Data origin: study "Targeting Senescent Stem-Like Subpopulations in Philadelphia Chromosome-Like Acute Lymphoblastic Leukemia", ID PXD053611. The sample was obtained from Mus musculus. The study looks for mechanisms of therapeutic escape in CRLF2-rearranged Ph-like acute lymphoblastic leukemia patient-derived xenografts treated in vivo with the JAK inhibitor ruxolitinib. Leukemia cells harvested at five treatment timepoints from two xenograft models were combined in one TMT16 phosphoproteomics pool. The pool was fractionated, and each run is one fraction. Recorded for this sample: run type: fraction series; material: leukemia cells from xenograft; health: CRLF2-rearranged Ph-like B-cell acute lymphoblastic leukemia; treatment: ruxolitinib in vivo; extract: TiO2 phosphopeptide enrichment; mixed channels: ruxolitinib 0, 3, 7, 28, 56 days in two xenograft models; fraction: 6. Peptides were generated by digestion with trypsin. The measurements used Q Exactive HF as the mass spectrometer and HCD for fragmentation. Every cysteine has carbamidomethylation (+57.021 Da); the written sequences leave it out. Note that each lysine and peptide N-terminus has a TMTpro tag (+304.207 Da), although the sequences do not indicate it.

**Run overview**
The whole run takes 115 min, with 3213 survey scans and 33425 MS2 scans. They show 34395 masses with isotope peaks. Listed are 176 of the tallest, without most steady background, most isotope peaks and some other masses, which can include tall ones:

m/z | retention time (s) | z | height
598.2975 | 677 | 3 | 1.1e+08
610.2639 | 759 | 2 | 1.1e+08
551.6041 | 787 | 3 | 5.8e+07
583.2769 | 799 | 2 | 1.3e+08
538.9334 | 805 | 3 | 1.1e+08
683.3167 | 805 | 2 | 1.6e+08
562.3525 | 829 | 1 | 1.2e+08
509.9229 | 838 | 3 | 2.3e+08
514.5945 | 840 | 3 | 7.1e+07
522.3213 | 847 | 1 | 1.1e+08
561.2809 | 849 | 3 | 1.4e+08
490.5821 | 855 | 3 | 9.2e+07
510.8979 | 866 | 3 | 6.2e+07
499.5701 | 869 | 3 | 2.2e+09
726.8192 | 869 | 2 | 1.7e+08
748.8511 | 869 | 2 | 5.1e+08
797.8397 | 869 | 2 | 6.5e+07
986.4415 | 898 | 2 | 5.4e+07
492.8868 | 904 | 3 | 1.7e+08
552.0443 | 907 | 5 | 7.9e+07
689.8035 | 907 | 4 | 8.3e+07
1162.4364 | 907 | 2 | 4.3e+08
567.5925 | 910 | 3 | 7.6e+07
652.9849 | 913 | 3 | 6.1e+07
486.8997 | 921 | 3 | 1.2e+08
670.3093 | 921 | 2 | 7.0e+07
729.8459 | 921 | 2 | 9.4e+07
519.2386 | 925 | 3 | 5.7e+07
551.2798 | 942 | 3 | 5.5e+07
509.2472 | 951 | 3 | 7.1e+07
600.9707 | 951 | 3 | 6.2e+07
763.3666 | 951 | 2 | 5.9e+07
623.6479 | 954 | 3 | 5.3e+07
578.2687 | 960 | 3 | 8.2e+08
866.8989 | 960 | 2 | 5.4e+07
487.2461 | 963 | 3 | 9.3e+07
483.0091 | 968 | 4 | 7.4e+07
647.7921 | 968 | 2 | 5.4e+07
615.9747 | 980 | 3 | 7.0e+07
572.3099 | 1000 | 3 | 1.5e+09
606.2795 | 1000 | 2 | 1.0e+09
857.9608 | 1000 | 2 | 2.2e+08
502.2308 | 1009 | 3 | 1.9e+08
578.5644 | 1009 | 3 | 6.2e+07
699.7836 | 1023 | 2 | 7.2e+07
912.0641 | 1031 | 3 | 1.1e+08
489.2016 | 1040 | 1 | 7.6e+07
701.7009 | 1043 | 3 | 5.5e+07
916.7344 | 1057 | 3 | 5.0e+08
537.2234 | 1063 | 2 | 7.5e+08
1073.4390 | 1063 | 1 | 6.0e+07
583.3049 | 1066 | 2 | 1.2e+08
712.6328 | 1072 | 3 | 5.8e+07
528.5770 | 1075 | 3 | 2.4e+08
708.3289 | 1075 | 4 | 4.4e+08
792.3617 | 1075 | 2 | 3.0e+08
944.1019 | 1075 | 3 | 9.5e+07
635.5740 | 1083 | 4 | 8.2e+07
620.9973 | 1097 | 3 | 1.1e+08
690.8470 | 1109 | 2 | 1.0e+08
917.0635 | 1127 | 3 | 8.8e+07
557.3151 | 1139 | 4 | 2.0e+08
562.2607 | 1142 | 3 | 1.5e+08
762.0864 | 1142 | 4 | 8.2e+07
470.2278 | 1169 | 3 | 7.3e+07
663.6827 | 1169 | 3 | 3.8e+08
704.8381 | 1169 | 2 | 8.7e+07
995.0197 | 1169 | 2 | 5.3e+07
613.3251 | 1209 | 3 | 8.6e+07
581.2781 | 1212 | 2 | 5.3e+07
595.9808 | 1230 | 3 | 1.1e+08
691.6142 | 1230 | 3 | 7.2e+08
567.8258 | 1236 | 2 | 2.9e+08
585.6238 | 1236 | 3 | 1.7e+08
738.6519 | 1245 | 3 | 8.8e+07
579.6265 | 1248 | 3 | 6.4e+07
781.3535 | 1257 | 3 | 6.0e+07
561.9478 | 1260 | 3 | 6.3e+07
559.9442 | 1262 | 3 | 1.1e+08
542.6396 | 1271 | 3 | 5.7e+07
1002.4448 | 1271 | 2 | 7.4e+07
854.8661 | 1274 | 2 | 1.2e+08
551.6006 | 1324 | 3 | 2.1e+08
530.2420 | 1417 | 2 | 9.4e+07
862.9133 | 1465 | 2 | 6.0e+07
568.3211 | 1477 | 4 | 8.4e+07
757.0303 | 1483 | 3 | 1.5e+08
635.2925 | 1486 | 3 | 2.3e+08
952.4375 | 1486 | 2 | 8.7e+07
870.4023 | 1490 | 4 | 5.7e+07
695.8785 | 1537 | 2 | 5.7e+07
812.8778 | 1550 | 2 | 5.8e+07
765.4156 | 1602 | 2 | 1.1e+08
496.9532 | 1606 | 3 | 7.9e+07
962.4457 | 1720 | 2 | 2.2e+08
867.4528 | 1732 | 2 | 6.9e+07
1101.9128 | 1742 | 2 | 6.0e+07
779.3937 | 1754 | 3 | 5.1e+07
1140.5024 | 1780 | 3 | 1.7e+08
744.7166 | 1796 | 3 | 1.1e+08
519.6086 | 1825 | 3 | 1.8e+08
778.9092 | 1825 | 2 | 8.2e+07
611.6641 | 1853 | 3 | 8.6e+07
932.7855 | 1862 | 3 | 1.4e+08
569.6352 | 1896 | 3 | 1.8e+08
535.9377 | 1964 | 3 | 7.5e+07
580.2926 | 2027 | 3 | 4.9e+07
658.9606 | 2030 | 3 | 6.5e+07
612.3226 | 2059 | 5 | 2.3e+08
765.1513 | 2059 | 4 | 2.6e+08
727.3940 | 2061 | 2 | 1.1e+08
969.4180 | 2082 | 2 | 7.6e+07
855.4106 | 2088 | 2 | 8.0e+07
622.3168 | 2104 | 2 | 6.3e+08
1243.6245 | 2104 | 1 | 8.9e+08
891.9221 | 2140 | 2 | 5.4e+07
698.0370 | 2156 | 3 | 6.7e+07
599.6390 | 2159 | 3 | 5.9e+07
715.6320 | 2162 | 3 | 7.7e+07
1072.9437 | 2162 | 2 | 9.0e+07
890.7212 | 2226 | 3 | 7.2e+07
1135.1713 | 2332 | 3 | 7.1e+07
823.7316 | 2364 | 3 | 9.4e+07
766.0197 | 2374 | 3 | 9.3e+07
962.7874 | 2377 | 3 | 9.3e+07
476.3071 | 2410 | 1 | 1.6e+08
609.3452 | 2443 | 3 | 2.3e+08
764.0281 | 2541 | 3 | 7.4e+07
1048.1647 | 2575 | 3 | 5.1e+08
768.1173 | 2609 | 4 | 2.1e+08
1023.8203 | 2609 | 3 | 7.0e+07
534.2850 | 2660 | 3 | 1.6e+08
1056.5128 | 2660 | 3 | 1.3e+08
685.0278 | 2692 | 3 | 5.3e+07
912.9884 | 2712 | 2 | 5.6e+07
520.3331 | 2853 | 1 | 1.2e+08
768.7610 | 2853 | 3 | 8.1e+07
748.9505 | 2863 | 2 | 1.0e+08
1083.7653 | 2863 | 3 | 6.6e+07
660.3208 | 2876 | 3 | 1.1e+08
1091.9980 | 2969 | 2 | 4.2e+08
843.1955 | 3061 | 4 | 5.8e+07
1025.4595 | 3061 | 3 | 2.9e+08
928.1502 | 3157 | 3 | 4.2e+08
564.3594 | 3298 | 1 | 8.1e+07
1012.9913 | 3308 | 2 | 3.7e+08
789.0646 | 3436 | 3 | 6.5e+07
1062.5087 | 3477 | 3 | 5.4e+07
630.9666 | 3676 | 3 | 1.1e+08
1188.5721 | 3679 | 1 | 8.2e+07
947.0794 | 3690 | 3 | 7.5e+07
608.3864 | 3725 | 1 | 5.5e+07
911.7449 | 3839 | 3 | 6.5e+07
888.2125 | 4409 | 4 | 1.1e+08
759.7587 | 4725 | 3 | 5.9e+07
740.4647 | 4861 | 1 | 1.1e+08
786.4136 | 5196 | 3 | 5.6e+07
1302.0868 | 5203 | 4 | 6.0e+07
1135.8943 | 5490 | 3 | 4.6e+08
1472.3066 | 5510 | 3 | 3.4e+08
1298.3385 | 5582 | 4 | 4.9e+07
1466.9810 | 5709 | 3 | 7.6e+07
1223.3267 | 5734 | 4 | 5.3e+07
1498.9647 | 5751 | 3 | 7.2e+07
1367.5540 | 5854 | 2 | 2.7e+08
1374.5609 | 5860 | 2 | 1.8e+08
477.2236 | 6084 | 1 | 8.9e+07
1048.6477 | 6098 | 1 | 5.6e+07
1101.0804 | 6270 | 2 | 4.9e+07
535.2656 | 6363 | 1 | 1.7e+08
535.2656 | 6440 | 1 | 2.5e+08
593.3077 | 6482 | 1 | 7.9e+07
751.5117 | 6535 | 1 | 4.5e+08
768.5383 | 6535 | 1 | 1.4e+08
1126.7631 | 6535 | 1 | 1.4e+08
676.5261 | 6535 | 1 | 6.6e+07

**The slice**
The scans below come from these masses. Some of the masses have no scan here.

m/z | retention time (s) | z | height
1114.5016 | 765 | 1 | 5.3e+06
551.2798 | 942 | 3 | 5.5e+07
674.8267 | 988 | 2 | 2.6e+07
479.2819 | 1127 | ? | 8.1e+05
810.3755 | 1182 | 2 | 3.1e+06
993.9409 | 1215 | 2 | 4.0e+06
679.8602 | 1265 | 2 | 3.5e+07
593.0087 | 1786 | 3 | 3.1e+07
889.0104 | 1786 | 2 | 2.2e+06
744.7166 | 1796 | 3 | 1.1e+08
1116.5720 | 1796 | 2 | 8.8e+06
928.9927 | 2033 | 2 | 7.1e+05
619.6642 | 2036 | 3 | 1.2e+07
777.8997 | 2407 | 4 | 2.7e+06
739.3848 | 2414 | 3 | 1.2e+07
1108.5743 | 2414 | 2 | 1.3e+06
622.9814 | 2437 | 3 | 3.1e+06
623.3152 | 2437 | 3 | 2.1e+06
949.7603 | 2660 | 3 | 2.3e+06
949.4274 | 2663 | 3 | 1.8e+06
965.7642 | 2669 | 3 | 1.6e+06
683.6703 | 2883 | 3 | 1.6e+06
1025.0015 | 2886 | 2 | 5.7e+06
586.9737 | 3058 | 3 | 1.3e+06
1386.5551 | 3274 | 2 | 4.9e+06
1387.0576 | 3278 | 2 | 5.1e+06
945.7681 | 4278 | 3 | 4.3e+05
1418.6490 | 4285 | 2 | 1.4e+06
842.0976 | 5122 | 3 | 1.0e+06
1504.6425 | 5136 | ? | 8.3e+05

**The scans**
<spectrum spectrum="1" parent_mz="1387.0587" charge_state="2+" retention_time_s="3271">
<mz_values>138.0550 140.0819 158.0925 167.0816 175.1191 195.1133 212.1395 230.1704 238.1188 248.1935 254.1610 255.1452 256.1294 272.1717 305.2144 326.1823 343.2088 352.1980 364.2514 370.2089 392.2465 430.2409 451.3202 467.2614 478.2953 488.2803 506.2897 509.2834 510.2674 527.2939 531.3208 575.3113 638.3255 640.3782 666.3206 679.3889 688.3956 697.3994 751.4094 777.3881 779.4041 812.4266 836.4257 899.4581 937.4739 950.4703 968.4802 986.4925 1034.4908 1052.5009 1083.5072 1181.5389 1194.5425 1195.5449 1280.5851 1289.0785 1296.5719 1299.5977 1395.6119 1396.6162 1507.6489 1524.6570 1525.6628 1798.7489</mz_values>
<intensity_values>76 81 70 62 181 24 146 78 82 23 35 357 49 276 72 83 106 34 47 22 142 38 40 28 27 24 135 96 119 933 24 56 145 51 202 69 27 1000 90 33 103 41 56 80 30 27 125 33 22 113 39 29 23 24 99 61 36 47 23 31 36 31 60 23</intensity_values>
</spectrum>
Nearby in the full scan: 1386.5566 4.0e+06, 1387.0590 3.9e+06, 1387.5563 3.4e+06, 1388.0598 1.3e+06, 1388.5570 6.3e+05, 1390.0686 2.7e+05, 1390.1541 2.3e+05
Putative IDs:
1) SNCLGTDEDS[Phospho]QDS[Phospho]SDGIPSAPR at M+1 | 95%
Peaks accounted for: 697.3994 y(7); 527.2939 y(5); 255.1452 y(2)-NH3; 272.1717 y(2); 666.3206 b(3); 175.1191 y(1); 638.3255 a(3); 392.2465 b(1); 506.2897 b(2); 968.4802 y(10)-H3PO4; 510.2674 y(5)-NH3; 1052.5009 b(7); 343.2088 y(3); 779.4041 b(4); 509.2834 y(5)-H2O; 751.4094 a(4); 326.1823 y(3)-NH3; 238.1188 internal PSA-H2O; 899.4581 y(9); 305.2144 whole tag; 158.0925 y(1)-NH3; 679.3889 y(7)-H2O; 836.4257 b(5); 640.3782 y(6); 256.1294 internal PSA; 364.2514 a(1); 812.4266 y(8); 1083.5072 y(11)-H3PO4; 430.2409 y(4); 1296.5719 b(9); 254.1610 y(2)-H2O; 937.4739 b(6); 1181.5389 b(8); 478.2953 a(2); 488.2803 b(2)-H2O; 1034.4908 b(7)-H2O

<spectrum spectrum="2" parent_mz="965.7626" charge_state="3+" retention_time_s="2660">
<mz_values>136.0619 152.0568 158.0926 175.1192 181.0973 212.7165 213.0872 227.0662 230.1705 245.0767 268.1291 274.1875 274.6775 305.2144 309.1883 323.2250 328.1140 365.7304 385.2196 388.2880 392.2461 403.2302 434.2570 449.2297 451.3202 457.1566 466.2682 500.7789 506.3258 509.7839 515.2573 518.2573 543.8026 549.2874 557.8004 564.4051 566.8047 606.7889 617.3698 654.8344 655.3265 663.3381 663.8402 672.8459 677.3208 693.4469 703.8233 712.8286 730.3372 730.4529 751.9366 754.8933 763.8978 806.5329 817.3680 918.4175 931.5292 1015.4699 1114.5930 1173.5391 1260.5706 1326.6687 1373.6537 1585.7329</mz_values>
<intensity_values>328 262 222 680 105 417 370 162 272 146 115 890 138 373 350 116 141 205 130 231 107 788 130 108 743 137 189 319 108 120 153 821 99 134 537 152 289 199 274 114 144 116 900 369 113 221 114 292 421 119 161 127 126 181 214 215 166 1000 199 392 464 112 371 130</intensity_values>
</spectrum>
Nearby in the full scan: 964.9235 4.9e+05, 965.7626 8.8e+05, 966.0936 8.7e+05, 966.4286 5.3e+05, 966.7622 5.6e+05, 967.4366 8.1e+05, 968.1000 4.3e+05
Putative IDs:
1) SRS[Phospho]LSNS[Phospho]NPDISGTPTSPDDEVR | 98%
Peaks accounted for: 1015.4699 y(9); 274.1875 y(2); 518.2573 y(4); 403.2302 y(3); 175.1192 y(1); 1260.5706 y(12); 730.3372 y(6); 1173.5391 y(11); 305.2144 whole tag; 1373.6537 y(13); 213.0872 internal PD; 309.1883 b(3)-H3PO4++; 712.8286 b(10)-H3PO4++; 617.3698 b(3)-H3PO4; 158.0926 y(1)-NH3; 918.4175 y(8); 817.3680 y(7); 365.7304 b(4)-H3PO4++; 606.7889 b(8)-H3PO4++; 466.2682 b(6)-H3PO4++; 931.5292 b(6)-H3PO4; 227.0662 internal DE-H2O; 515.2573 b(6)++; 245.0767 internal DE; 328.1140 internal PDD; 274.6775 b(2)++; 457.1566 internal PDDE; 385.2196 y(3)-H2O; 1585.7329 y(15); 730.4529 b(4)-H3PO4; 449.2297 b(5)-H2O++; 392.2461 b(1)

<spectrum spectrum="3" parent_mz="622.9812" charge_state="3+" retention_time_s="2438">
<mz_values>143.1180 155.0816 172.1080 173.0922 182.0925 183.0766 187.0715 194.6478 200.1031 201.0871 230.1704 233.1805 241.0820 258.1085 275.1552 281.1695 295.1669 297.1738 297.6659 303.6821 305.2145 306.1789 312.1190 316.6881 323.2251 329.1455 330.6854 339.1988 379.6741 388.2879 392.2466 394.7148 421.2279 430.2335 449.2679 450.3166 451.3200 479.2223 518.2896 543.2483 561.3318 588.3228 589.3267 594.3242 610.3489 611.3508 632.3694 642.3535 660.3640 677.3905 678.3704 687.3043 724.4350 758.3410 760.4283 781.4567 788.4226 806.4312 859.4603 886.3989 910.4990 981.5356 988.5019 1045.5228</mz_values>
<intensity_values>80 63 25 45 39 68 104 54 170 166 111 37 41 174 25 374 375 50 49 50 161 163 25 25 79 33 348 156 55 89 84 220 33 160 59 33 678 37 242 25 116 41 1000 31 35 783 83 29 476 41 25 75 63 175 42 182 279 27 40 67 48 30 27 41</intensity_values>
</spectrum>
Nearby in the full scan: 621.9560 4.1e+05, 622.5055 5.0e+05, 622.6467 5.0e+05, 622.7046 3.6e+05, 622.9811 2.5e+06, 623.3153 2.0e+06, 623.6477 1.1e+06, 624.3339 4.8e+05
Putative IDs: unassigned

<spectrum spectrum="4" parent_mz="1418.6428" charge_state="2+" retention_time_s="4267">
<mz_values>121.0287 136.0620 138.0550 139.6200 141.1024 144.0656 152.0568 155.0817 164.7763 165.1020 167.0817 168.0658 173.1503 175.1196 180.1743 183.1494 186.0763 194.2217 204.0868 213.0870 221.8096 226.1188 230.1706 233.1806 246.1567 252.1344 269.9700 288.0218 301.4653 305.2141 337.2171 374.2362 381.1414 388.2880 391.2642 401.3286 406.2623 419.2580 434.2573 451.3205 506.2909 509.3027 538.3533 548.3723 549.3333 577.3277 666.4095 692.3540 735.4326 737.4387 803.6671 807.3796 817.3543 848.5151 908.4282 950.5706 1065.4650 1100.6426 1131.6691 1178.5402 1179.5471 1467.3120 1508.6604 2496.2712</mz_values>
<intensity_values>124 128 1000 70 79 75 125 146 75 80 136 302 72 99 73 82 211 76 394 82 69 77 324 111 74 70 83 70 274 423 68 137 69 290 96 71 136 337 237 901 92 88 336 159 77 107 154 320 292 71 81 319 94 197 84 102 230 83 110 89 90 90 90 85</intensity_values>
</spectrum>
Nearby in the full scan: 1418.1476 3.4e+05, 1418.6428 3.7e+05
Putative IDs:
1) NSADDEELTNDS[Phospho]LTLS[Phospho]QSK at M+1 | 55%
2) NSADDEELTNDSLT[Phospho]LS[Phospho]QSK at M+1 | 35%
The site of the modification is ambiguous.
Fragments explained for the first candidate: 451.3205 y(1); 305.2141 whole tag; 419.2580 b(1); 538.3533 y(2); 692.3540 b(4); 807.3796 b(5); 735.4326 y(4)-H3PO4; 1065.4650 b(7); 848.5151 y(5)-H3PO4; 666.4095 y(3); 577.3277 b(3); 391.2642 a(1); 506.2909 b(2); 1179.5471 b(8) iso1; 1508.6604 b(11); 1178.5402 b(8); 549.3333 a(3)

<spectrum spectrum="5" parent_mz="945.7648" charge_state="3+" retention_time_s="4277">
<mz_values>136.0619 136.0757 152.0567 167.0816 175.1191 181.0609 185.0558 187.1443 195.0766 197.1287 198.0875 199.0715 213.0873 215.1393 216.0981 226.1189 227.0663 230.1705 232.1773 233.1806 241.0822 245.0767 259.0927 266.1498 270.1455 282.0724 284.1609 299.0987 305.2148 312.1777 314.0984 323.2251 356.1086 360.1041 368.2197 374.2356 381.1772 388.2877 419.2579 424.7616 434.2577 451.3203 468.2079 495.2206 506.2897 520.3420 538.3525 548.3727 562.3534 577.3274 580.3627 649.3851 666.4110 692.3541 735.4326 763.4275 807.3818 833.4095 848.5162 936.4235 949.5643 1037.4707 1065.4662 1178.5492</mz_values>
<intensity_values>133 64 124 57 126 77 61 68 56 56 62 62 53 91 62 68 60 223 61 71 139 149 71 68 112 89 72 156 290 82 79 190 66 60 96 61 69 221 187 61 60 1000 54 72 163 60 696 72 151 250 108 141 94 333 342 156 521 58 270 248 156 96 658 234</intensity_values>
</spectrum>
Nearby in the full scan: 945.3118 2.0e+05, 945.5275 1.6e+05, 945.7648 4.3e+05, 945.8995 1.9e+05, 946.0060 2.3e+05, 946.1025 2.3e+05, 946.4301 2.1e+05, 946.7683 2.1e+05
Putative IDs:
1) NSADDEELTNDS[Phospho]LTLS[Phospho]QSK | 75%
2) NSADDEELT[Phospho]NDSLTLS[Phospho]QSK | 20%
The site of the modification is ambiguous.
Fragments explained for the first candidate: 451.3203 y(1); 538.3525 y(2); 1065.4662 b(7); 807.3818 b(5); 735.4326 y(4)-H3PO4; 692.3541 b(4); 305.2148 whole tag; 848.5162 y(5)-H3PO4; 577.3274 b(3); 936.4235 b(6); 1178.5492 b(8); 419.2579 b(1); 506.2897 b(2); 949.5643 y(6)-H3PO4; 245.0767 internal DE; 649.3851 y(3)-NH3; 241.0822 internal EE-H2O; 1037.4707 a(7); 368.2197 y(4)-H3PO4++; 666.4110 y(3); 215.1393 internal LT; 495.2206 internal S[Phospho]LTL; 259.0927 internal EE; 187.1443 internal LT-CO; 198.0875 internal TN-H2O; 216.0981 internal TN; 424.7616 y(5)-H3PO4++; 227.0663 internal DE-H2O; 520.3420 y(2)-H2O; 360.1041 internal DDE; 833.4095 y(4); 197.1287 internal LT-H2O

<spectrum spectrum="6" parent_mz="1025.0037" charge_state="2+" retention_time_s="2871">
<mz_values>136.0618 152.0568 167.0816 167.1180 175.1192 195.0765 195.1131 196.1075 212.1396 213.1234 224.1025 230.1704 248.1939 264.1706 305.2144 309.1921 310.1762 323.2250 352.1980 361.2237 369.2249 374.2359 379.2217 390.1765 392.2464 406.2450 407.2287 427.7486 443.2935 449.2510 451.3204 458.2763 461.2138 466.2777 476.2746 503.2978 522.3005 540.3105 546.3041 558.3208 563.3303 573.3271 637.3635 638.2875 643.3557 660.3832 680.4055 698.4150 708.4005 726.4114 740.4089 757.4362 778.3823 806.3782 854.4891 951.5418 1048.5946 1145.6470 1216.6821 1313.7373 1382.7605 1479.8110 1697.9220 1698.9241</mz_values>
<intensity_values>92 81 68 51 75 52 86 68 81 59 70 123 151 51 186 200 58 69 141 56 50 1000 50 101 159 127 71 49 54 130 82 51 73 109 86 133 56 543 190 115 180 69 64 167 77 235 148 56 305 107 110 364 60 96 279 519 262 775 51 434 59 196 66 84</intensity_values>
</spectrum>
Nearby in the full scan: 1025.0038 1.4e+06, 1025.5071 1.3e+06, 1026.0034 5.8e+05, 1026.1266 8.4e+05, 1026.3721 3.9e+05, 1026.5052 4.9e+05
Putative IDs:
1) S[Phospho]PS[Phospho]PAPPPPPPPPPPR | 99%
Peaks accounted for: 1145.6470 y(11); 951.5418 y(9); 1313.7373 y(13); 757.4362 y(7); 854.4891 y(8); 1048.5946 y(10); 660.3832 y(6); 1479.8110 y(15)-H3PO4; 546.3041 y(5)-NH3; 305.2144 whole tag; 563.3303 y(5); 638.2875 b(3)-H3PO4; 352.1980 y(3)-NH3; 449.2510 y(4)-NH3; 740.4089 y(7)-NH3; 466.2777 y(4); 806.3782 b(5)-H3PO4; 195.1131 internal PP; 476.2746 y(9)++; 643.3557 y(6)-NH3; 175.1192 y(1); 573.3271 y(11)++; 1382.7605 y(14)-H3PO4; 1216.6821 y(12); 167.1180 internal PP-CO; 369.2249 y(3); 427.7486 y(8)++

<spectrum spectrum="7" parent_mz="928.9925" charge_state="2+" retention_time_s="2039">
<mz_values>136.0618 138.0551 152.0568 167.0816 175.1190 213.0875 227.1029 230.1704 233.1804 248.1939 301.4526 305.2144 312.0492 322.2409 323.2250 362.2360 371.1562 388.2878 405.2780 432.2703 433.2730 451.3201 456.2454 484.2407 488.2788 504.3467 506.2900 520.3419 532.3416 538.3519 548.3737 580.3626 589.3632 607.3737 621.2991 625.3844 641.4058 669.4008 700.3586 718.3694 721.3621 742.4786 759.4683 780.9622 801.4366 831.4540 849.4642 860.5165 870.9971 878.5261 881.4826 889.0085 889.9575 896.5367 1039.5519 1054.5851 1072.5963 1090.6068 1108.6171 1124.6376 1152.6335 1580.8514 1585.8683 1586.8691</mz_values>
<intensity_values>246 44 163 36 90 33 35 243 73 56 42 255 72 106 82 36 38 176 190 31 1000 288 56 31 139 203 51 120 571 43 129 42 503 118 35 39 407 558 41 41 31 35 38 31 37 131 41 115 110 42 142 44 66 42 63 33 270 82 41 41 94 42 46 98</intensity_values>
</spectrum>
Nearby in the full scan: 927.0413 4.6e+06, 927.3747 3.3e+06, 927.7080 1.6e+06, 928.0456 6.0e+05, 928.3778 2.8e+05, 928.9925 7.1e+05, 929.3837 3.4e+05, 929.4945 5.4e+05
Putative IDs:
1) QVHPDTGIS[Phospho]SK | 75%
2) QVHPDTGISS[Phospho]K | 20%
The site of the modification is ambiguous.
Fragments explained for the first candidate: 433.2730 b(1); 532.3416 b(2); 669.4008 b(3); 641.4058 a(3); 451.3201 y(1); 305.2144 whole tag; 504.3467 a(2); 405.2780 a(1); 881.4826 b(5); 520.3419 y(2)-H2O; 607.3737 y(3)-H3PO4; 1152.6335 b(8); 1090.6068 y(8)-H3PO4; 1039.5519 b(7); 538.3519 y(2); 878.5261 y(6)-H3PO4; 1124.6376 a(8); 371.1562 internal PDTG; 213.0875 internal PD; 484.2407 internal PDTGI

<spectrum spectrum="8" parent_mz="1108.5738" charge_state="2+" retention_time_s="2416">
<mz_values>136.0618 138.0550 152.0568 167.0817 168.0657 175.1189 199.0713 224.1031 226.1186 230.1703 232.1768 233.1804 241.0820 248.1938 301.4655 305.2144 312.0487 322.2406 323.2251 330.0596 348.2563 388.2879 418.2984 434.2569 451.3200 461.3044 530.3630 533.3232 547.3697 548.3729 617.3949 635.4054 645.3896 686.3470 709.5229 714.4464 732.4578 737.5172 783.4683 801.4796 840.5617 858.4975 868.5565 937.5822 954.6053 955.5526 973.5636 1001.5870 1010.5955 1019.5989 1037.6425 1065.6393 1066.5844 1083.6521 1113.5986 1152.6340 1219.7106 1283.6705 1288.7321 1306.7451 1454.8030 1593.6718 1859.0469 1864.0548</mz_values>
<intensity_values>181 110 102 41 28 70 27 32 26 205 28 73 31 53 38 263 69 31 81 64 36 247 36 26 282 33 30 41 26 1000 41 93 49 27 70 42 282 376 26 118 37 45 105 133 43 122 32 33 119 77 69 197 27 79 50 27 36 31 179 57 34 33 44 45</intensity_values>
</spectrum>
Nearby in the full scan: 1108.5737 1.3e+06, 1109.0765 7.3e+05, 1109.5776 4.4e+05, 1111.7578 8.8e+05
Putative IDs:
1) KMS[Phospho]QPGS[Phospho]PSPK | 85%
2) KMS[Phospho]QPGSPS[Phospho]PK | 10%
The site of the modification is ambiguous.
Fragments explained for the first candidate: 548.3729 y(2); 737.5172 b(1); 732.4578 y(4); 451.3200 y(1); 305.2144 whole tag; 1065.6393 b(4)-H3PO4; 937.5822 b(3)-H3PO4; 955.5526 y(7)-H3PO4; 801.4796 y(5)-H3PO4; 868.5565 b(2); 635.4054 y(3); 709.5229 a(1); 858.4975 y(6)-H3PO4; 714.4464 y(4)-H2O; 617.3949 y(3)-H2O; 840.5617 a(2); 1219.7106 b(6)-H3PO4; 530.3630 y(2)-H2O; 226.1186 internal QP

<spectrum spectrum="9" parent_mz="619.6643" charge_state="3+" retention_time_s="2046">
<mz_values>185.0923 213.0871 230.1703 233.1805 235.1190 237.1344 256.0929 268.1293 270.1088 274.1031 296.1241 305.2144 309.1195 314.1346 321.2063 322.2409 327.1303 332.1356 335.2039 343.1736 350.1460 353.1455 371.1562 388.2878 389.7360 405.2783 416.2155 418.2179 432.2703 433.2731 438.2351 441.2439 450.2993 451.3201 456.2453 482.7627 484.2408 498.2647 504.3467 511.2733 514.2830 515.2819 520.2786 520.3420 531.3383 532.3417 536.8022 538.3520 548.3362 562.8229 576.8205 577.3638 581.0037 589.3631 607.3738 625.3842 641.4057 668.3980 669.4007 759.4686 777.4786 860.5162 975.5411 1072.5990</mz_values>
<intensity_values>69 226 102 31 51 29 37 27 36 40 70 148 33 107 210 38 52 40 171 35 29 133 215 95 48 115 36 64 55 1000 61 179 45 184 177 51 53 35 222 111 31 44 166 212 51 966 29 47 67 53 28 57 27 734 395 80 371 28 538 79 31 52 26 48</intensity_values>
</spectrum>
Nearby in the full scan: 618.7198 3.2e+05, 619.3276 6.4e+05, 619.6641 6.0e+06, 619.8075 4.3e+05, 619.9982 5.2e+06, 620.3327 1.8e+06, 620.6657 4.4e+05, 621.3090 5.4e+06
Putative IDs:
1) QVHPDT[Phospho]GISSK | 40%
2) QVHPDTGIS[Phospho]SK | 35%
3) QVHPDTGISS[Phospho]K | 25%
The site of the modification is ambiguous.
Fragments explained for the first candidate: 433.2731 b(1); 532.3417 b(2); 669.4007 b(3); 607.3738 y(3)-H2O; 641.4057 a(3); 213.0871 internal PD; 504.3467 a(2); 520.3420 y(2)-H2O; 451.3201 y(1); 441.2439 b(5)++; 335.2039 b(3)++; 305.2144 whole tag; 405.2783 a(1); 511.2733 b(7)-H3PO4++; 625.3842 y(3); 185.0923 internal PD-CO; 235.1190 internal HP; 482.7627 b(6)-H3PO4++; 389.7360 y(5)-NH3++; 538.3520 y(2); 777.4786 y(5)-H2O; 350.1460 internal HPD; 237.1344 internal VH

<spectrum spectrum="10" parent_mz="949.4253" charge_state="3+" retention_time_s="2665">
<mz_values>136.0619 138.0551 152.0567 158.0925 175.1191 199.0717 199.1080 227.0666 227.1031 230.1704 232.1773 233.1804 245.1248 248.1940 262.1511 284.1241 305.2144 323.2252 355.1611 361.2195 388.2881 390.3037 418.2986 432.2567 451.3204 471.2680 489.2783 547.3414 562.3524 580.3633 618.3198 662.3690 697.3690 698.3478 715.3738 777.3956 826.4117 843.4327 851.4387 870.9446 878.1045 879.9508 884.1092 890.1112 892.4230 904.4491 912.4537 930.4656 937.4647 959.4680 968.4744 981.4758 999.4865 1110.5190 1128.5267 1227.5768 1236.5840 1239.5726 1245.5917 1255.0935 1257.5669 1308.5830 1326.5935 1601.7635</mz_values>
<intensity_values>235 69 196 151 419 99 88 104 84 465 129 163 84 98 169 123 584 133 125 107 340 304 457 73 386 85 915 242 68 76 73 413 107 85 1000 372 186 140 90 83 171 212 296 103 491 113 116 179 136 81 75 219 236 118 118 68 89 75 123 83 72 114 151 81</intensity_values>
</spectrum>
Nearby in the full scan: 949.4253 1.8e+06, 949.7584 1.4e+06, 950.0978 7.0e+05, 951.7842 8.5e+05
Putative IDs:
1) LEDDDKS[Phospho]EES[Phospho]SQPEGAVSR | 90%
2) LEDDDKS[Phospho]EESS[Phospho]QPEGAVSR | 10%
The site of the modification is ambiguous.
Fragments explained for the first candidate: 715.3738 y(7); 489.2783 y(5); 305.2144 whole tag; 892.4230 b(5); 418.2986 b(1); 175.1191 y(1); 662.3690 b(3); 777.3956 b(4); 390.3037 a(1); 547.3414 b(2); 999.4865 y(10)-H3PO4; 826.4117 y(8)-NH3; 930.4656 y(9); 262.1511 y(2); 158.0925 y(1)-NH3; 843.4327 y(8); 355.1611 internal QPE; 284.1241 internal PEG; 1128.5267 y(11)-H3PO4; 912.4537 y(9)-H2O; 361.2195 y(3); 697.3690 y(7)-H2O; 199.1080 internal PE-CO; 471.2680 y(5)-H2O; 698.3478 y(7)-NH3; 245.1248 y(2)-NH3; 227.1031 internal PE; 432.2567 y(4); 618.3198 y(6); 1257.5669 y(12)-H3PO4

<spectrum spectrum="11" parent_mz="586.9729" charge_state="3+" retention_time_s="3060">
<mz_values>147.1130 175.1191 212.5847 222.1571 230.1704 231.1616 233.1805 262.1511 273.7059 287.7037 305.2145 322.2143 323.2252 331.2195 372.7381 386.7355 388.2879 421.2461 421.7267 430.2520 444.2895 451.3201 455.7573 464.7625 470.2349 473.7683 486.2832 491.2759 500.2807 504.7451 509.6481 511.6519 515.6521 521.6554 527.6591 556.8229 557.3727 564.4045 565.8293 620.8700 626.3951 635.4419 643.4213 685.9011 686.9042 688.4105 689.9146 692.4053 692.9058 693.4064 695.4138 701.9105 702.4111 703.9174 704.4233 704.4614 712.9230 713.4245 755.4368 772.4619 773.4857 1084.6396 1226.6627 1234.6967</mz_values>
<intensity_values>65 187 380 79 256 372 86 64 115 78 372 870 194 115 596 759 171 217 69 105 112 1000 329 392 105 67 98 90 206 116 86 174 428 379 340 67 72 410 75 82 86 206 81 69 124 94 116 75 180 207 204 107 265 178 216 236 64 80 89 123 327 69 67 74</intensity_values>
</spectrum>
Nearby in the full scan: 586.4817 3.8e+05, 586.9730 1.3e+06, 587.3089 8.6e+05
Putative IDs:
1) RLS[Phospho]ESS[Phospho]ALK | 80%
2) RLS[Phospho]ES[Phospho]SALK | 20%
The site of the modification is ambiguous.
Fragments explained for the first candidate: 451.3201 y(1); 322.2143 b(3)-H3PO4++; 386.7355 b(4)-H3PO4++; 564.4045 y(2); 231.1616 b(1)++; 305.2145 whole tag; 704.4614 y(4)-H3PO4; 635.4419 y(3); 772.4619 b(4)-H3PO4; 470.2349 b(5)-H2O++; 430.2520 b(5)-H3PO4++; 643.4213 b(3)-H3PO4; 287.7037 b(2)++; 557.3727 b(2)-NH3

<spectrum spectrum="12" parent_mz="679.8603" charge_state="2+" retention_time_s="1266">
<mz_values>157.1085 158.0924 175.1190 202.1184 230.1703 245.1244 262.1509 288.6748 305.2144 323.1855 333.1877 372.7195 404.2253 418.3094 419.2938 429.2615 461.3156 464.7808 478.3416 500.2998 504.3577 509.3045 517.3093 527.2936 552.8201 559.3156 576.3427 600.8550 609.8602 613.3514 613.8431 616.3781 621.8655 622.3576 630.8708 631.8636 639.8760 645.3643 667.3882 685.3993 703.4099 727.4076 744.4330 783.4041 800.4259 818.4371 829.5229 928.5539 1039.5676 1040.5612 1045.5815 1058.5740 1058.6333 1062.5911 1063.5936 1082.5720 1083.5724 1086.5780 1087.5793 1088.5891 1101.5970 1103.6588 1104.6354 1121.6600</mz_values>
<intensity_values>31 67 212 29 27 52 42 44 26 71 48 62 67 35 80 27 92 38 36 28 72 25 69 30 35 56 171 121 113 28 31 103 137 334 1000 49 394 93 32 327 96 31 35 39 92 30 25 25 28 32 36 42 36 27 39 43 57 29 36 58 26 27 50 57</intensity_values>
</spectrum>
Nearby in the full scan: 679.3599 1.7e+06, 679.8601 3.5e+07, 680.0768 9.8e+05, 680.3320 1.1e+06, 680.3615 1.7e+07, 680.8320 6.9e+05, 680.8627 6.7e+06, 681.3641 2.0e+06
Putative IDs:
1) RDS[Phospho]VLAASR | 99%
Peaks accounted for: 630.8708 p-H3PO4++; 685.3993 y(7)-H3PO4; 175.1190 y(1); 576.3427 b(2); 616.3781 y(6); 645.3643 b(3)-H3PO4; 800.4259 y(8)-H3PO4; 461.3156 b(1); 517.3093 y(5); 158.0924 y(1)-NH3; 404.2253 y(4); 372.7195 b(4)-H3PO4++; 559.3156 b(2)-NH3; 245.1244 y(2)-NH3; 333.1877 y(3); 262.1509 y(2); 464.7808 b(6)-H3PO4++; 744.4330 b(4)-H3PO4; 157.1085 y(1)-H2O; 500.2998 b(7)-H3PO4++; 429.2615 b(5)-H3PO4++; 305.2144 whole tag; 928.5539 b(6)-H3PO4

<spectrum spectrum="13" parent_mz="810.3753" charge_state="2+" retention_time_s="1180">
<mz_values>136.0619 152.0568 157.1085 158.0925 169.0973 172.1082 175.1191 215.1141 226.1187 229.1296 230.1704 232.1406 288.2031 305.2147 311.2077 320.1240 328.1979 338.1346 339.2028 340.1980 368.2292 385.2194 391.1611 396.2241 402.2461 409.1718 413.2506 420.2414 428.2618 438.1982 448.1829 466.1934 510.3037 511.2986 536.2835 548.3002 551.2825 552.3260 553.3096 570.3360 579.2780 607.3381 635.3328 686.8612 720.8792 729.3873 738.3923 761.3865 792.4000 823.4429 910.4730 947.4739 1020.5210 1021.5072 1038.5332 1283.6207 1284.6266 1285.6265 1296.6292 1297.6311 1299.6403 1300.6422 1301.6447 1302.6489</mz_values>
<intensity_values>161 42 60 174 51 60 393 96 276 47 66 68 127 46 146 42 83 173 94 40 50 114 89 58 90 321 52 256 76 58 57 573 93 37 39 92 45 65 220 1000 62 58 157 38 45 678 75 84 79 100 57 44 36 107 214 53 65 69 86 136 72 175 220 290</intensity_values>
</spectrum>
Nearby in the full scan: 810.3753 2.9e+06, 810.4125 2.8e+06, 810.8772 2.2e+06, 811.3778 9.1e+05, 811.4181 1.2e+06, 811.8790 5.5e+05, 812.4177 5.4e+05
Putative IDs:
1) DQSPSQM[Oxidation]AS[Phospho]LR | 98%
Peaks accounted for: 175.1191 y(1); 420.2414 b(1); 158.0925 y(1)-NH3; 635.3328 b(3); 288.2031 y(2); 548.3002 b(2); 761.3865 p-H3PO4++; 428.2618 y(4)-H3PO4; 157.1085 y(1)-H2O; 607.3381 a(3); 305.2147 whole tag; 947.4739 b(6)

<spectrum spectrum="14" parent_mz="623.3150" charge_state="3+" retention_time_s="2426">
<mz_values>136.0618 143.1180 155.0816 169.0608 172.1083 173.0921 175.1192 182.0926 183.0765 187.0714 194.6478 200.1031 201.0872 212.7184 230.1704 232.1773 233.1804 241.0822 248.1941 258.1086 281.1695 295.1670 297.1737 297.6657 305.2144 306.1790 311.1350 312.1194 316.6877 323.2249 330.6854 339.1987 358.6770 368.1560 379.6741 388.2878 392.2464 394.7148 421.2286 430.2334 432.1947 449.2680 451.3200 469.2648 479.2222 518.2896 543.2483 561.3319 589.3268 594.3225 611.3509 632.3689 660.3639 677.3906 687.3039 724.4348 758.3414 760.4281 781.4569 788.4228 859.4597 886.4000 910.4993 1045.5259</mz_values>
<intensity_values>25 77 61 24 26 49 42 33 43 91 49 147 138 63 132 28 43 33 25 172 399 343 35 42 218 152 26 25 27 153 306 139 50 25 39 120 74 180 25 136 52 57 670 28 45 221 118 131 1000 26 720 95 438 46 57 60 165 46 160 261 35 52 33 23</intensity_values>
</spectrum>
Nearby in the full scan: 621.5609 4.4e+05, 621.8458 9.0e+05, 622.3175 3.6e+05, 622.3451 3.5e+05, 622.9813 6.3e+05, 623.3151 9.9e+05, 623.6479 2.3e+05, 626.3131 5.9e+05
Putative IDs: no confident match

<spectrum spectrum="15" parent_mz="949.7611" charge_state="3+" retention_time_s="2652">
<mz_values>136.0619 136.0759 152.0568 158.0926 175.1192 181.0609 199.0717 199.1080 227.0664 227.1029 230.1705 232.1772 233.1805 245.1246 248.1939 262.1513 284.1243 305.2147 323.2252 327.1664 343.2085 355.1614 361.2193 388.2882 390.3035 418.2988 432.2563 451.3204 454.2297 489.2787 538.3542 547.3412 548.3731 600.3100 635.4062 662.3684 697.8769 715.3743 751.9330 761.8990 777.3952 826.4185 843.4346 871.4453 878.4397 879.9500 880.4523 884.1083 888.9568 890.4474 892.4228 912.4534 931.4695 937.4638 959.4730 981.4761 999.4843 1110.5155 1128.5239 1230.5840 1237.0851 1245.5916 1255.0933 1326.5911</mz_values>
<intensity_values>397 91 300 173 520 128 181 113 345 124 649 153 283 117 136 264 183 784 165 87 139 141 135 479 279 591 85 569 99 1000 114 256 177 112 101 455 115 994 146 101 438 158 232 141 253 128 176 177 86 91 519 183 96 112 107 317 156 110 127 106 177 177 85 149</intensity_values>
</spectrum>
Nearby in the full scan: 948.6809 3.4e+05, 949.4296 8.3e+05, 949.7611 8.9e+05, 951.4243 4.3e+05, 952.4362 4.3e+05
Putative IDs:
1) LEDDDKS[Phospho]EESS[Phospho]QPEGAVSR at M+1 | 95%
2) LEDDDKS[Phospho]EES[Phospho]SQPEGAVSR at M+1 | 5%
The site of the modification is ambiguous.
Fragments explained for the first candidate: 489.2787 y(5); 715.3743 y(7); 305.2147 whole tag; 418.2988 b(1); 175.1192 y(1); 892.4228 b(5); 662.3684 b(3); 777.3952 b(4); 390.3035 a(1); 262.1513 y(2); 547.3412 b(2); 843.4346 y(8); 912.4534 y(9)-H3PO4; 284.1243 internal PEG; 158.0926 y(1)-NH3; 999.4843 y(10)-H3PO4; 355.1614 internal QPE; 343.2085 y(3)-H2O; 361.2193 y(3); 1128.5239 y(11)-H3PO4; 227.1029 internal PE; 245.1246 y(2)-NH3; 199.1080 internal PE-CO; 600.3100 y(6)-H2O; 761.8990 b(8)-H3PO4++; 454.2297 internal PEGAV; 432.2563 y(4)

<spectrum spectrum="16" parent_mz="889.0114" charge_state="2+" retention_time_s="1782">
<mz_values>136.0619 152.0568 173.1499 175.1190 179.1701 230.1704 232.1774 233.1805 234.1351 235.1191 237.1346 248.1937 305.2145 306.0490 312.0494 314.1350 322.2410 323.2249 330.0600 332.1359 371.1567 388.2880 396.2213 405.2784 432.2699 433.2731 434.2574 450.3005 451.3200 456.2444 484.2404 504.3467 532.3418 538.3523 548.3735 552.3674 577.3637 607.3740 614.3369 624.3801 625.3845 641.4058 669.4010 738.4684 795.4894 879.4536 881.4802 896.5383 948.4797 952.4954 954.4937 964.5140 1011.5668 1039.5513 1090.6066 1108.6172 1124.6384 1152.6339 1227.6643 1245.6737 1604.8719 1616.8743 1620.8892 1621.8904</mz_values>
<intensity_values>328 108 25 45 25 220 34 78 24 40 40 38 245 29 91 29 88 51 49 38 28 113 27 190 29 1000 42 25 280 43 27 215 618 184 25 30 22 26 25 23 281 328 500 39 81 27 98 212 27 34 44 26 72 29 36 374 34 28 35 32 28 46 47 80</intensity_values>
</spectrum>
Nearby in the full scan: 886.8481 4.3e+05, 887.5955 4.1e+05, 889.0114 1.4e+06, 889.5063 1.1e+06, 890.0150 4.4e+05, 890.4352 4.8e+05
Putative IDs:
1) QVHPDTGISSK | 99%
Peaks accounted for: 433.2731 b(1); 532.3418 b(2); 669.4010 b(3); 1108.6172 y(8); 641.4058 a(3); 625.3845 y(3); 451.3200 y(1); 305.2145 whole tag; 504.3467 a(2); 896.5383 y(6); 405.2784 a(1); 538.3523 y(2); 881.4802 b(5); 795.4894 y(5); 1011.5668 y(7); 237.1346 internal VH; 235.1191 internal HP; 738.4684 y(4); 1090.6066 y(8)-H2O; 1227.6643 y(9)-H2O; 1124.6384 a(8); 1245.6737 y(9); 1039.5513 b(7); 314.1350 internal PDT; 371.1567 internal PDTG; 1152.6339 b(8); 484.2404 internal PDTGI; 964.5140 b(6)-H2O; 607.3740 y(3)-H2O; 614.3369 y(9)-H2O++

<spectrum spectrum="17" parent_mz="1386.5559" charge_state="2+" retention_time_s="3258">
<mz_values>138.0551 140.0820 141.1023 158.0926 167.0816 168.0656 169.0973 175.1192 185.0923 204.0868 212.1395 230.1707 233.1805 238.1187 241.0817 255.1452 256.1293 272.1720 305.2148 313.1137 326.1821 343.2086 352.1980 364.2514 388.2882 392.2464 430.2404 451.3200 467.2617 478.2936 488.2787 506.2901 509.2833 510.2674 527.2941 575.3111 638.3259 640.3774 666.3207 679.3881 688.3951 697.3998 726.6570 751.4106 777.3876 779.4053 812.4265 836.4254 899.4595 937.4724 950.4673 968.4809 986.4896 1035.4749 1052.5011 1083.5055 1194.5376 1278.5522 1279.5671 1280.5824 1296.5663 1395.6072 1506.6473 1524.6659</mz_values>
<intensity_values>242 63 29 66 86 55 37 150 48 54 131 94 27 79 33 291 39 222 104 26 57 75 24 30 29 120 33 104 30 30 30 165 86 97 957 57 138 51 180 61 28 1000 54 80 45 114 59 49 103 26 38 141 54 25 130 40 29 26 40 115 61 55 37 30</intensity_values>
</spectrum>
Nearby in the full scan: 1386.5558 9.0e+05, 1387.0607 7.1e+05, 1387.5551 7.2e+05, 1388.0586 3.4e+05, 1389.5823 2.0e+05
Putative IDs:
1) SNCLGTDEDS[Phospho]QDS[Phospho]SDGIPSAPR | 95%
Peaks accounted for: 697.3998 y(7); 527.2941 y(5); 255.1452 y(2)-NH3; 272.1720 y(2); 666.3207 b(3); 506.2901 b(2); 175.1192 y(1); 968.4809 y(10)-H3PO4; 638.3259 a(3); 1052.5011 b(7); 392.2464 b(1); 779.4053 b(4); 305.2148 whole tag; 899.4595 y(9); 510.2674 y(5)-NH3; 167.0816 internal PS-H2O; 509.2833 y(5)-H2O; 751.4106 a(4); 238.1187 internal PSA-H2O; 343.2086 y(3); 158.0926 y(1)-NH3; 679.3881 y(7)-H2O; 1296.5663 b(9); 812.4265 y(8); 326.1821 y(3)-NH3; 640.3774 y(6); 836.4254 b(5); 185.0923 internal PS; 1083.5055 y(11)-H3PO4; 256.1293 internal PSA; 169.0973 internal AP; 430.2404 y(4); 364.2514 a(1); 488.2787 b(2)-H2O; 478.2936 a(2); 141.1023 internal AP-CO; 937.4724 b(6); 1278.5522 b(9)-H2O; 1035.4749 b(7)-NH3

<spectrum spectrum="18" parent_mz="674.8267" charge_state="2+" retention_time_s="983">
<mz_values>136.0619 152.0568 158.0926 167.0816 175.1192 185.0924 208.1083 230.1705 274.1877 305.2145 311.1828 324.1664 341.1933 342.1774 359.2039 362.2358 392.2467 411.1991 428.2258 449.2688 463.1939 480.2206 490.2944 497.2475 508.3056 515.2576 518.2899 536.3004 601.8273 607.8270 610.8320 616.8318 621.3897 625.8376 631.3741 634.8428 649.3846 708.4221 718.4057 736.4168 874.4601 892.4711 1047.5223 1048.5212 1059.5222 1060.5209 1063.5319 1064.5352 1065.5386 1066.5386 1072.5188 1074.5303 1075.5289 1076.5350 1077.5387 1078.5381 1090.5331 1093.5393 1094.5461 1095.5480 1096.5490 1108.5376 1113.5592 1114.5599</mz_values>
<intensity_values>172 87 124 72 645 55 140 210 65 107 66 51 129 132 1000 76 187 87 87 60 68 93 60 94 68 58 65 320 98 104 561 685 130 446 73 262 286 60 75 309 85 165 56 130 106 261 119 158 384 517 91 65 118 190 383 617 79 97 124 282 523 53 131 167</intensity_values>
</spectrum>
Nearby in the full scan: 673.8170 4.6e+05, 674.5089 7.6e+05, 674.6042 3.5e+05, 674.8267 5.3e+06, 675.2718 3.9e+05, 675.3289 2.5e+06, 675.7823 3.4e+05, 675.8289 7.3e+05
Putative IDs:
1) SGSISSS[Phospho]PSR | 95%
Peaks accounted for: 359.2039 y(3); 175.1192 y(1); 625.8376 p-H3PO4++; 536.3004 b(3); 736.4168 b(5); 649.3846 b(4); 392.2467 b(1); 892.4711 b(7)-H3PO4; 342.1774 y(3)-NH3; 621.3897 a(4); 341.1933 y(3)-H2O; 158.0926 y(1)-NH3; 305.2145 whole tag; 428.2258 y(4)-H3PO4; 718.4057 b(5)-H2O; 631.3741 b(4)-H2O; 508.3056 a(3); 518.2899 b(3)-H2O; 449.2688 b(2); 708.4221 a(5); 515.2576 y(5)-H3PO4

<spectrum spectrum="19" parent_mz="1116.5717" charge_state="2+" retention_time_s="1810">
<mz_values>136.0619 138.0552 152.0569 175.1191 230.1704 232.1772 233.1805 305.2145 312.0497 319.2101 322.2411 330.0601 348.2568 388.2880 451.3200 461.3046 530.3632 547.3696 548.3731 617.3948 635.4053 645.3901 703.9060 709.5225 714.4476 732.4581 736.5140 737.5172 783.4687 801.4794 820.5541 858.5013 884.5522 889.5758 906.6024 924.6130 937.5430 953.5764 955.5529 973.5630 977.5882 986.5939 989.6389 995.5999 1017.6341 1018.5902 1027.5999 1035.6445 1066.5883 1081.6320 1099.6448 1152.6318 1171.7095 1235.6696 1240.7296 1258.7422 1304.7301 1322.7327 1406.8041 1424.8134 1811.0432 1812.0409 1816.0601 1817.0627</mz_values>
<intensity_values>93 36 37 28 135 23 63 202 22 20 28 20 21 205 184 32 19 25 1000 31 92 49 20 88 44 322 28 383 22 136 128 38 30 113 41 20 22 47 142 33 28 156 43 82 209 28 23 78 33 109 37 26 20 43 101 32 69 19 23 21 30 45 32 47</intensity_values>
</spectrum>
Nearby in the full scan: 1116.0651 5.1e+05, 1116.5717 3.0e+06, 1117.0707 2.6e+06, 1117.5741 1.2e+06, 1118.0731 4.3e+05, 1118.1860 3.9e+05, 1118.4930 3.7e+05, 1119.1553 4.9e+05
Relative to scan 8, this peptide measures about 16.00 Da heavier. Shared peaks include that scan's b(1), y(1), y(2), y(3) and y(4). Moved by the same mass: that scan's b(2) to 884.5522.
Putative IDs:
1) KM[Oxidation]S[Phospho]QPGS[Phospho]PSPK | 95%
Peaks accounted for: 548.3731 y(2); 737.5172 b(1); 732.4581 y(4); 305.2145 whole tag; 451.3200 y(1); 955.5529 y(7)-H3PO4; 801.4794 y(5)-H3PO4; 820.5541 b(2)-CH4SO; 1081.6320 b(4)-H3PO4; 635.4053 y(3); 709.5225 a(1); 953.5764 b(3)-H3PO4; 714.4476 y(4)-H2O; 858.5013 y(6)-H3PO4; 617.3948 y(3)-H2O; 884.5522 b(2); 530.3632 y(2)-H2O

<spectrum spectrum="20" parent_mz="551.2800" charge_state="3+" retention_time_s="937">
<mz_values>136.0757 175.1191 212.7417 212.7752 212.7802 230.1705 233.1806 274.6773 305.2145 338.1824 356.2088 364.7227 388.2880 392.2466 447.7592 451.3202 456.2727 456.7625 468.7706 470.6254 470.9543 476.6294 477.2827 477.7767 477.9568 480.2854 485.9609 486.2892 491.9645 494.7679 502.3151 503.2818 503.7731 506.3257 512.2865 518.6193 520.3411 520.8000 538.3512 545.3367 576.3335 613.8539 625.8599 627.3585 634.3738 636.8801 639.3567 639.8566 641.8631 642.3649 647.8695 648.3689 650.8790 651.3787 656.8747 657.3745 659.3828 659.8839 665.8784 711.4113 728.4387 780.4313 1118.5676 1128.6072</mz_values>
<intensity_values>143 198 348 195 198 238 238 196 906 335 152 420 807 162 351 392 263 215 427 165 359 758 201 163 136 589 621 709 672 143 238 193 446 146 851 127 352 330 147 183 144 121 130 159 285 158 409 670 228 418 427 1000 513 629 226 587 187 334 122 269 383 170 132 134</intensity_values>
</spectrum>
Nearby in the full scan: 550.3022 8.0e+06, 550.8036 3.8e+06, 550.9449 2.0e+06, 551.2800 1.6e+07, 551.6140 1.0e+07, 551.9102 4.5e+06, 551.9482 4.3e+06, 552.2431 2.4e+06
Putative IDs:
1) SRYS[Phospho]RS[Phospho]K | 80%
Peaks accounted for: 305.2145 whole tag; 468.7706 b(5)-H3PO4++; 451.3202 y(1); 520.3411 y(2)-H3PO4; 711.4113 b(3); 274.6773 b(2)++; 780.4313 b(4)-H3PO4; 392.2466 b(1); 356.2088 b(3)++; 136.0757 Imm-Y; 518.6193 p-H3PO4+++

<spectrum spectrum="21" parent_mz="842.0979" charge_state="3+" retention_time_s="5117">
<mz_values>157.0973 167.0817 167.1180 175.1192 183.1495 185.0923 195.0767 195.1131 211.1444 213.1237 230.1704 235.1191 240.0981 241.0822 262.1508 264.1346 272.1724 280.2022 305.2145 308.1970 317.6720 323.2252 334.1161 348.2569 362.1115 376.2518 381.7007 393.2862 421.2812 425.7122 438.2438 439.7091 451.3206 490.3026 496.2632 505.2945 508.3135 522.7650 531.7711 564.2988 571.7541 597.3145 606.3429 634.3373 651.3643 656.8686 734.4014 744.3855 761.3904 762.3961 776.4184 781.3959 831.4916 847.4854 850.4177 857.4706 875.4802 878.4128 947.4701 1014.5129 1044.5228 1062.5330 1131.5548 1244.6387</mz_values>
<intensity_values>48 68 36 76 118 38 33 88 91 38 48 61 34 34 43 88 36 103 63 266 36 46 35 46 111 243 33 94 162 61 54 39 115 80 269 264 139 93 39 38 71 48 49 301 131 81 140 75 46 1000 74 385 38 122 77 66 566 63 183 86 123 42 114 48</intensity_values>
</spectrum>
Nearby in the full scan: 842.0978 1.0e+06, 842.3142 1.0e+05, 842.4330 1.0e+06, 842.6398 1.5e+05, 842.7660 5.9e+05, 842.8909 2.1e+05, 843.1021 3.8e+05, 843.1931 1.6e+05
Putative IDs:
1) AEEQLPPLLSPPS[Phospho]PSTPHSR | 99%
Peaks accounted for: 762.3961 b(4); 875.4802 b(5); 781.3959 y(7); 634.3373 b(3); 496.2632 y(4); 308.1970 internal LPP; 505.2945 b(2); 376.2518 b(1); 947.4701 y(9)-H3PO4; 421.2812 internal LPPL; 734.4014 a(4); 508.3135 internal PPLLS; 1044.5228 y(10)-H3PO4; 847.4854 a(5); 183.1495 internal LP-CO; 1131.5548 y(11)-H3PO4; 362.1115 internal PPS[Phospho]; 522.7650 y(10)-H3PO4++; 211.1444 internal LP; 195.1131 internal PP; 850.4177 y(8)-H3PO4; 175.1192 y(1); 744.3855 b(4)-H2O; 776.4184 y(15)-H3PO4++; 571.7541 y(10)++; 167.0817 internal SP-H2O; 857.4706 b(5)-H2O; 305.2145 whole tag; 425.7122 y(8)-H3PO4++; 235.1191 internal PH; 606.3429 a(3); 597.3145 y(5); 1244.6387 y(12)-H3PO4; 157.0973 internal SP-CO; 348.2569 a(1); 262.1508 y(2); 185.0923 internal SP; 167.1180 internal PP-CO

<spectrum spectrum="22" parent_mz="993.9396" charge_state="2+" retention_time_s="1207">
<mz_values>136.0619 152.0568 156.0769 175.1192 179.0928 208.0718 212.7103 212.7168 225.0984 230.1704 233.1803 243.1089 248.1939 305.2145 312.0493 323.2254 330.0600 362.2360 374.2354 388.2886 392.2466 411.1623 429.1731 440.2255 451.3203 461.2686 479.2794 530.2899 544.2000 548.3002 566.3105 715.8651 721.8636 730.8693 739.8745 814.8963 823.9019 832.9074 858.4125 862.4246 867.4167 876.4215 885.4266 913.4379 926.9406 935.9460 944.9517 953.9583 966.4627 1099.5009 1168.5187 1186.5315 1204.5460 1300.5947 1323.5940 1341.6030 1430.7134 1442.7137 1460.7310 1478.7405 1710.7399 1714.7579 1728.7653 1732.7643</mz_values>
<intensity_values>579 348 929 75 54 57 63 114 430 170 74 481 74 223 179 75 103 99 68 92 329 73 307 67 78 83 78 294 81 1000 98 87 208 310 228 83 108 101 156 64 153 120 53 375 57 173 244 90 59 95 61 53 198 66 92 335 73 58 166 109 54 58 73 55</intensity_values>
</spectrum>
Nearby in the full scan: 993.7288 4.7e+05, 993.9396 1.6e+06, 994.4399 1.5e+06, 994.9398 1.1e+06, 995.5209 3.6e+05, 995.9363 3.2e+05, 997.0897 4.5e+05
Putative IDs:
1) SSSPRGEAS[Phospho]SLN[Deamidated]GESH | 60%
Peaks accounted for: 548.3002 b(3)-H2O; 156.0769 y(1); 243.1089 y(2); 225.0984 y(2)-H2O; 392.2466 b(1); 730.8693 b(12)-H3PO4++; 429.1731 y(4); 944.9517 p-H3PO4++; 305.2145 whole tag; 1460.7310 b(12)-H3PO4; 867.4167 b(15)-H3PO4++; 823.9019 b(14)-H3PO4++; 566.3105 b(3); 1323.5940 y(13)-H3PO4; 461.2686 b(2)-H2O; 544.2000 y(5); 479.2794 b(2); 411.1623 y(4)-H2O; 440.2255 internal PRGE

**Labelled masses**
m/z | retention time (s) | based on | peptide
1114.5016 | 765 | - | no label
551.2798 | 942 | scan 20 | SRYS[Phospho]RS[Phospho]K (uncertain)
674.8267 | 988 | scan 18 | SGSISSS[Phospho]PSR
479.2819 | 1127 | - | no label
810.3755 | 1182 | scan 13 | DQSPSQM[Oxidation]AS[Phospho]LR
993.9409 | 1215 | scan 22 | SSSPRGEAS[Phospho]SLN[Deamidated]GESH (uncertain)
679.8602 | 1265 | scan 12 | RDS[Phospho]VLAASR
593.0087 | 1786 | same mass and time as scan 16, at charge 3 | QVHPDTGISSK
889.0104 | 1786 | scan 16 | QVHPDTGISSK
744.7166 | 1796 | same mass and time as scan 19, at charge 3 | KM[Oxidation]S[Phospho]QPGS[Phospho]PSPK
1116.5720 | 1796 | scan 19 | KM[Oxidation]S[Phospho]QPGS[Phospho]PSPK
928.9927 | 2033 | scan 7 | QVHPDTGIS[Phospho]SK (site uncertain)
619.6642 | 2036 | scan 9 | QVHPDT[Phospho]GISSK (site uncertain)
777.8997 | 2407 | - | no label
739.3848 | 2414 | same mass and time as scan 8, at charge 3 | KMS[Phospho]QPGS[Phospho]PSPK (site uncertain)
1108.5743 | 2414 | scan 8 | KMS[Phospho]QPGS[Phospho]PSPK (site uncertain)
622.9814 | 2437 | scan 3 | no label
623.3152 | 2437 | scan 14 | no label
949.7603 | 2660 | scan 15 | LEDDDKS[Phospho]EESS[Phospho]QPEGAVSR at M+1 (site uncertain)
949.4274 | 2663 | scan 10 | LEDDDKS[Phospho]EES[Phospho]SQPEGAVSR (site uncertain)
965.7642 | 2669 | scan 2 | SRS[Phospho]LSNS[Phospho]NPDISGTPTSPDDEVR
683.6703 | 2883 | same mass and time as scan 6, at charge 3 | S[Phospho]PS[Phospho]PAPPPPPPPPPPR
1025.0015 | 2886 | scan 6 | S[Phospho]PS[Phospho]PAPPPPPPPPPPR
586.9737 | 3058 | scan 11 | RLS[Phospho]ESS[Phospho]ALK (site uncertain)
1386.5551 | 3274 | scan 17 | SNCLGTDEDS[Phospho]QDS[Phospho]SDGIPSAPR
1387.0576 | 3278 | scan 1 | SNCLGTDEDS[Phospho]QDS[Phospho]SDGIPSAPR at M+1
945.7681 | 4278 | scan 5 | NSADDEELTNDS[Phospho]LTLS[Phospho]QSK (site uncertain)
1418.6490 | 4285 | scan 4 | NSADDEELTNDS[Phospho]LTLS[Phospho]QSK at M+1 (site uncertain)
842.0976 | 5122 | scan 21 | AEEQLPPLLSPPS[Phospho]PSTPHSR
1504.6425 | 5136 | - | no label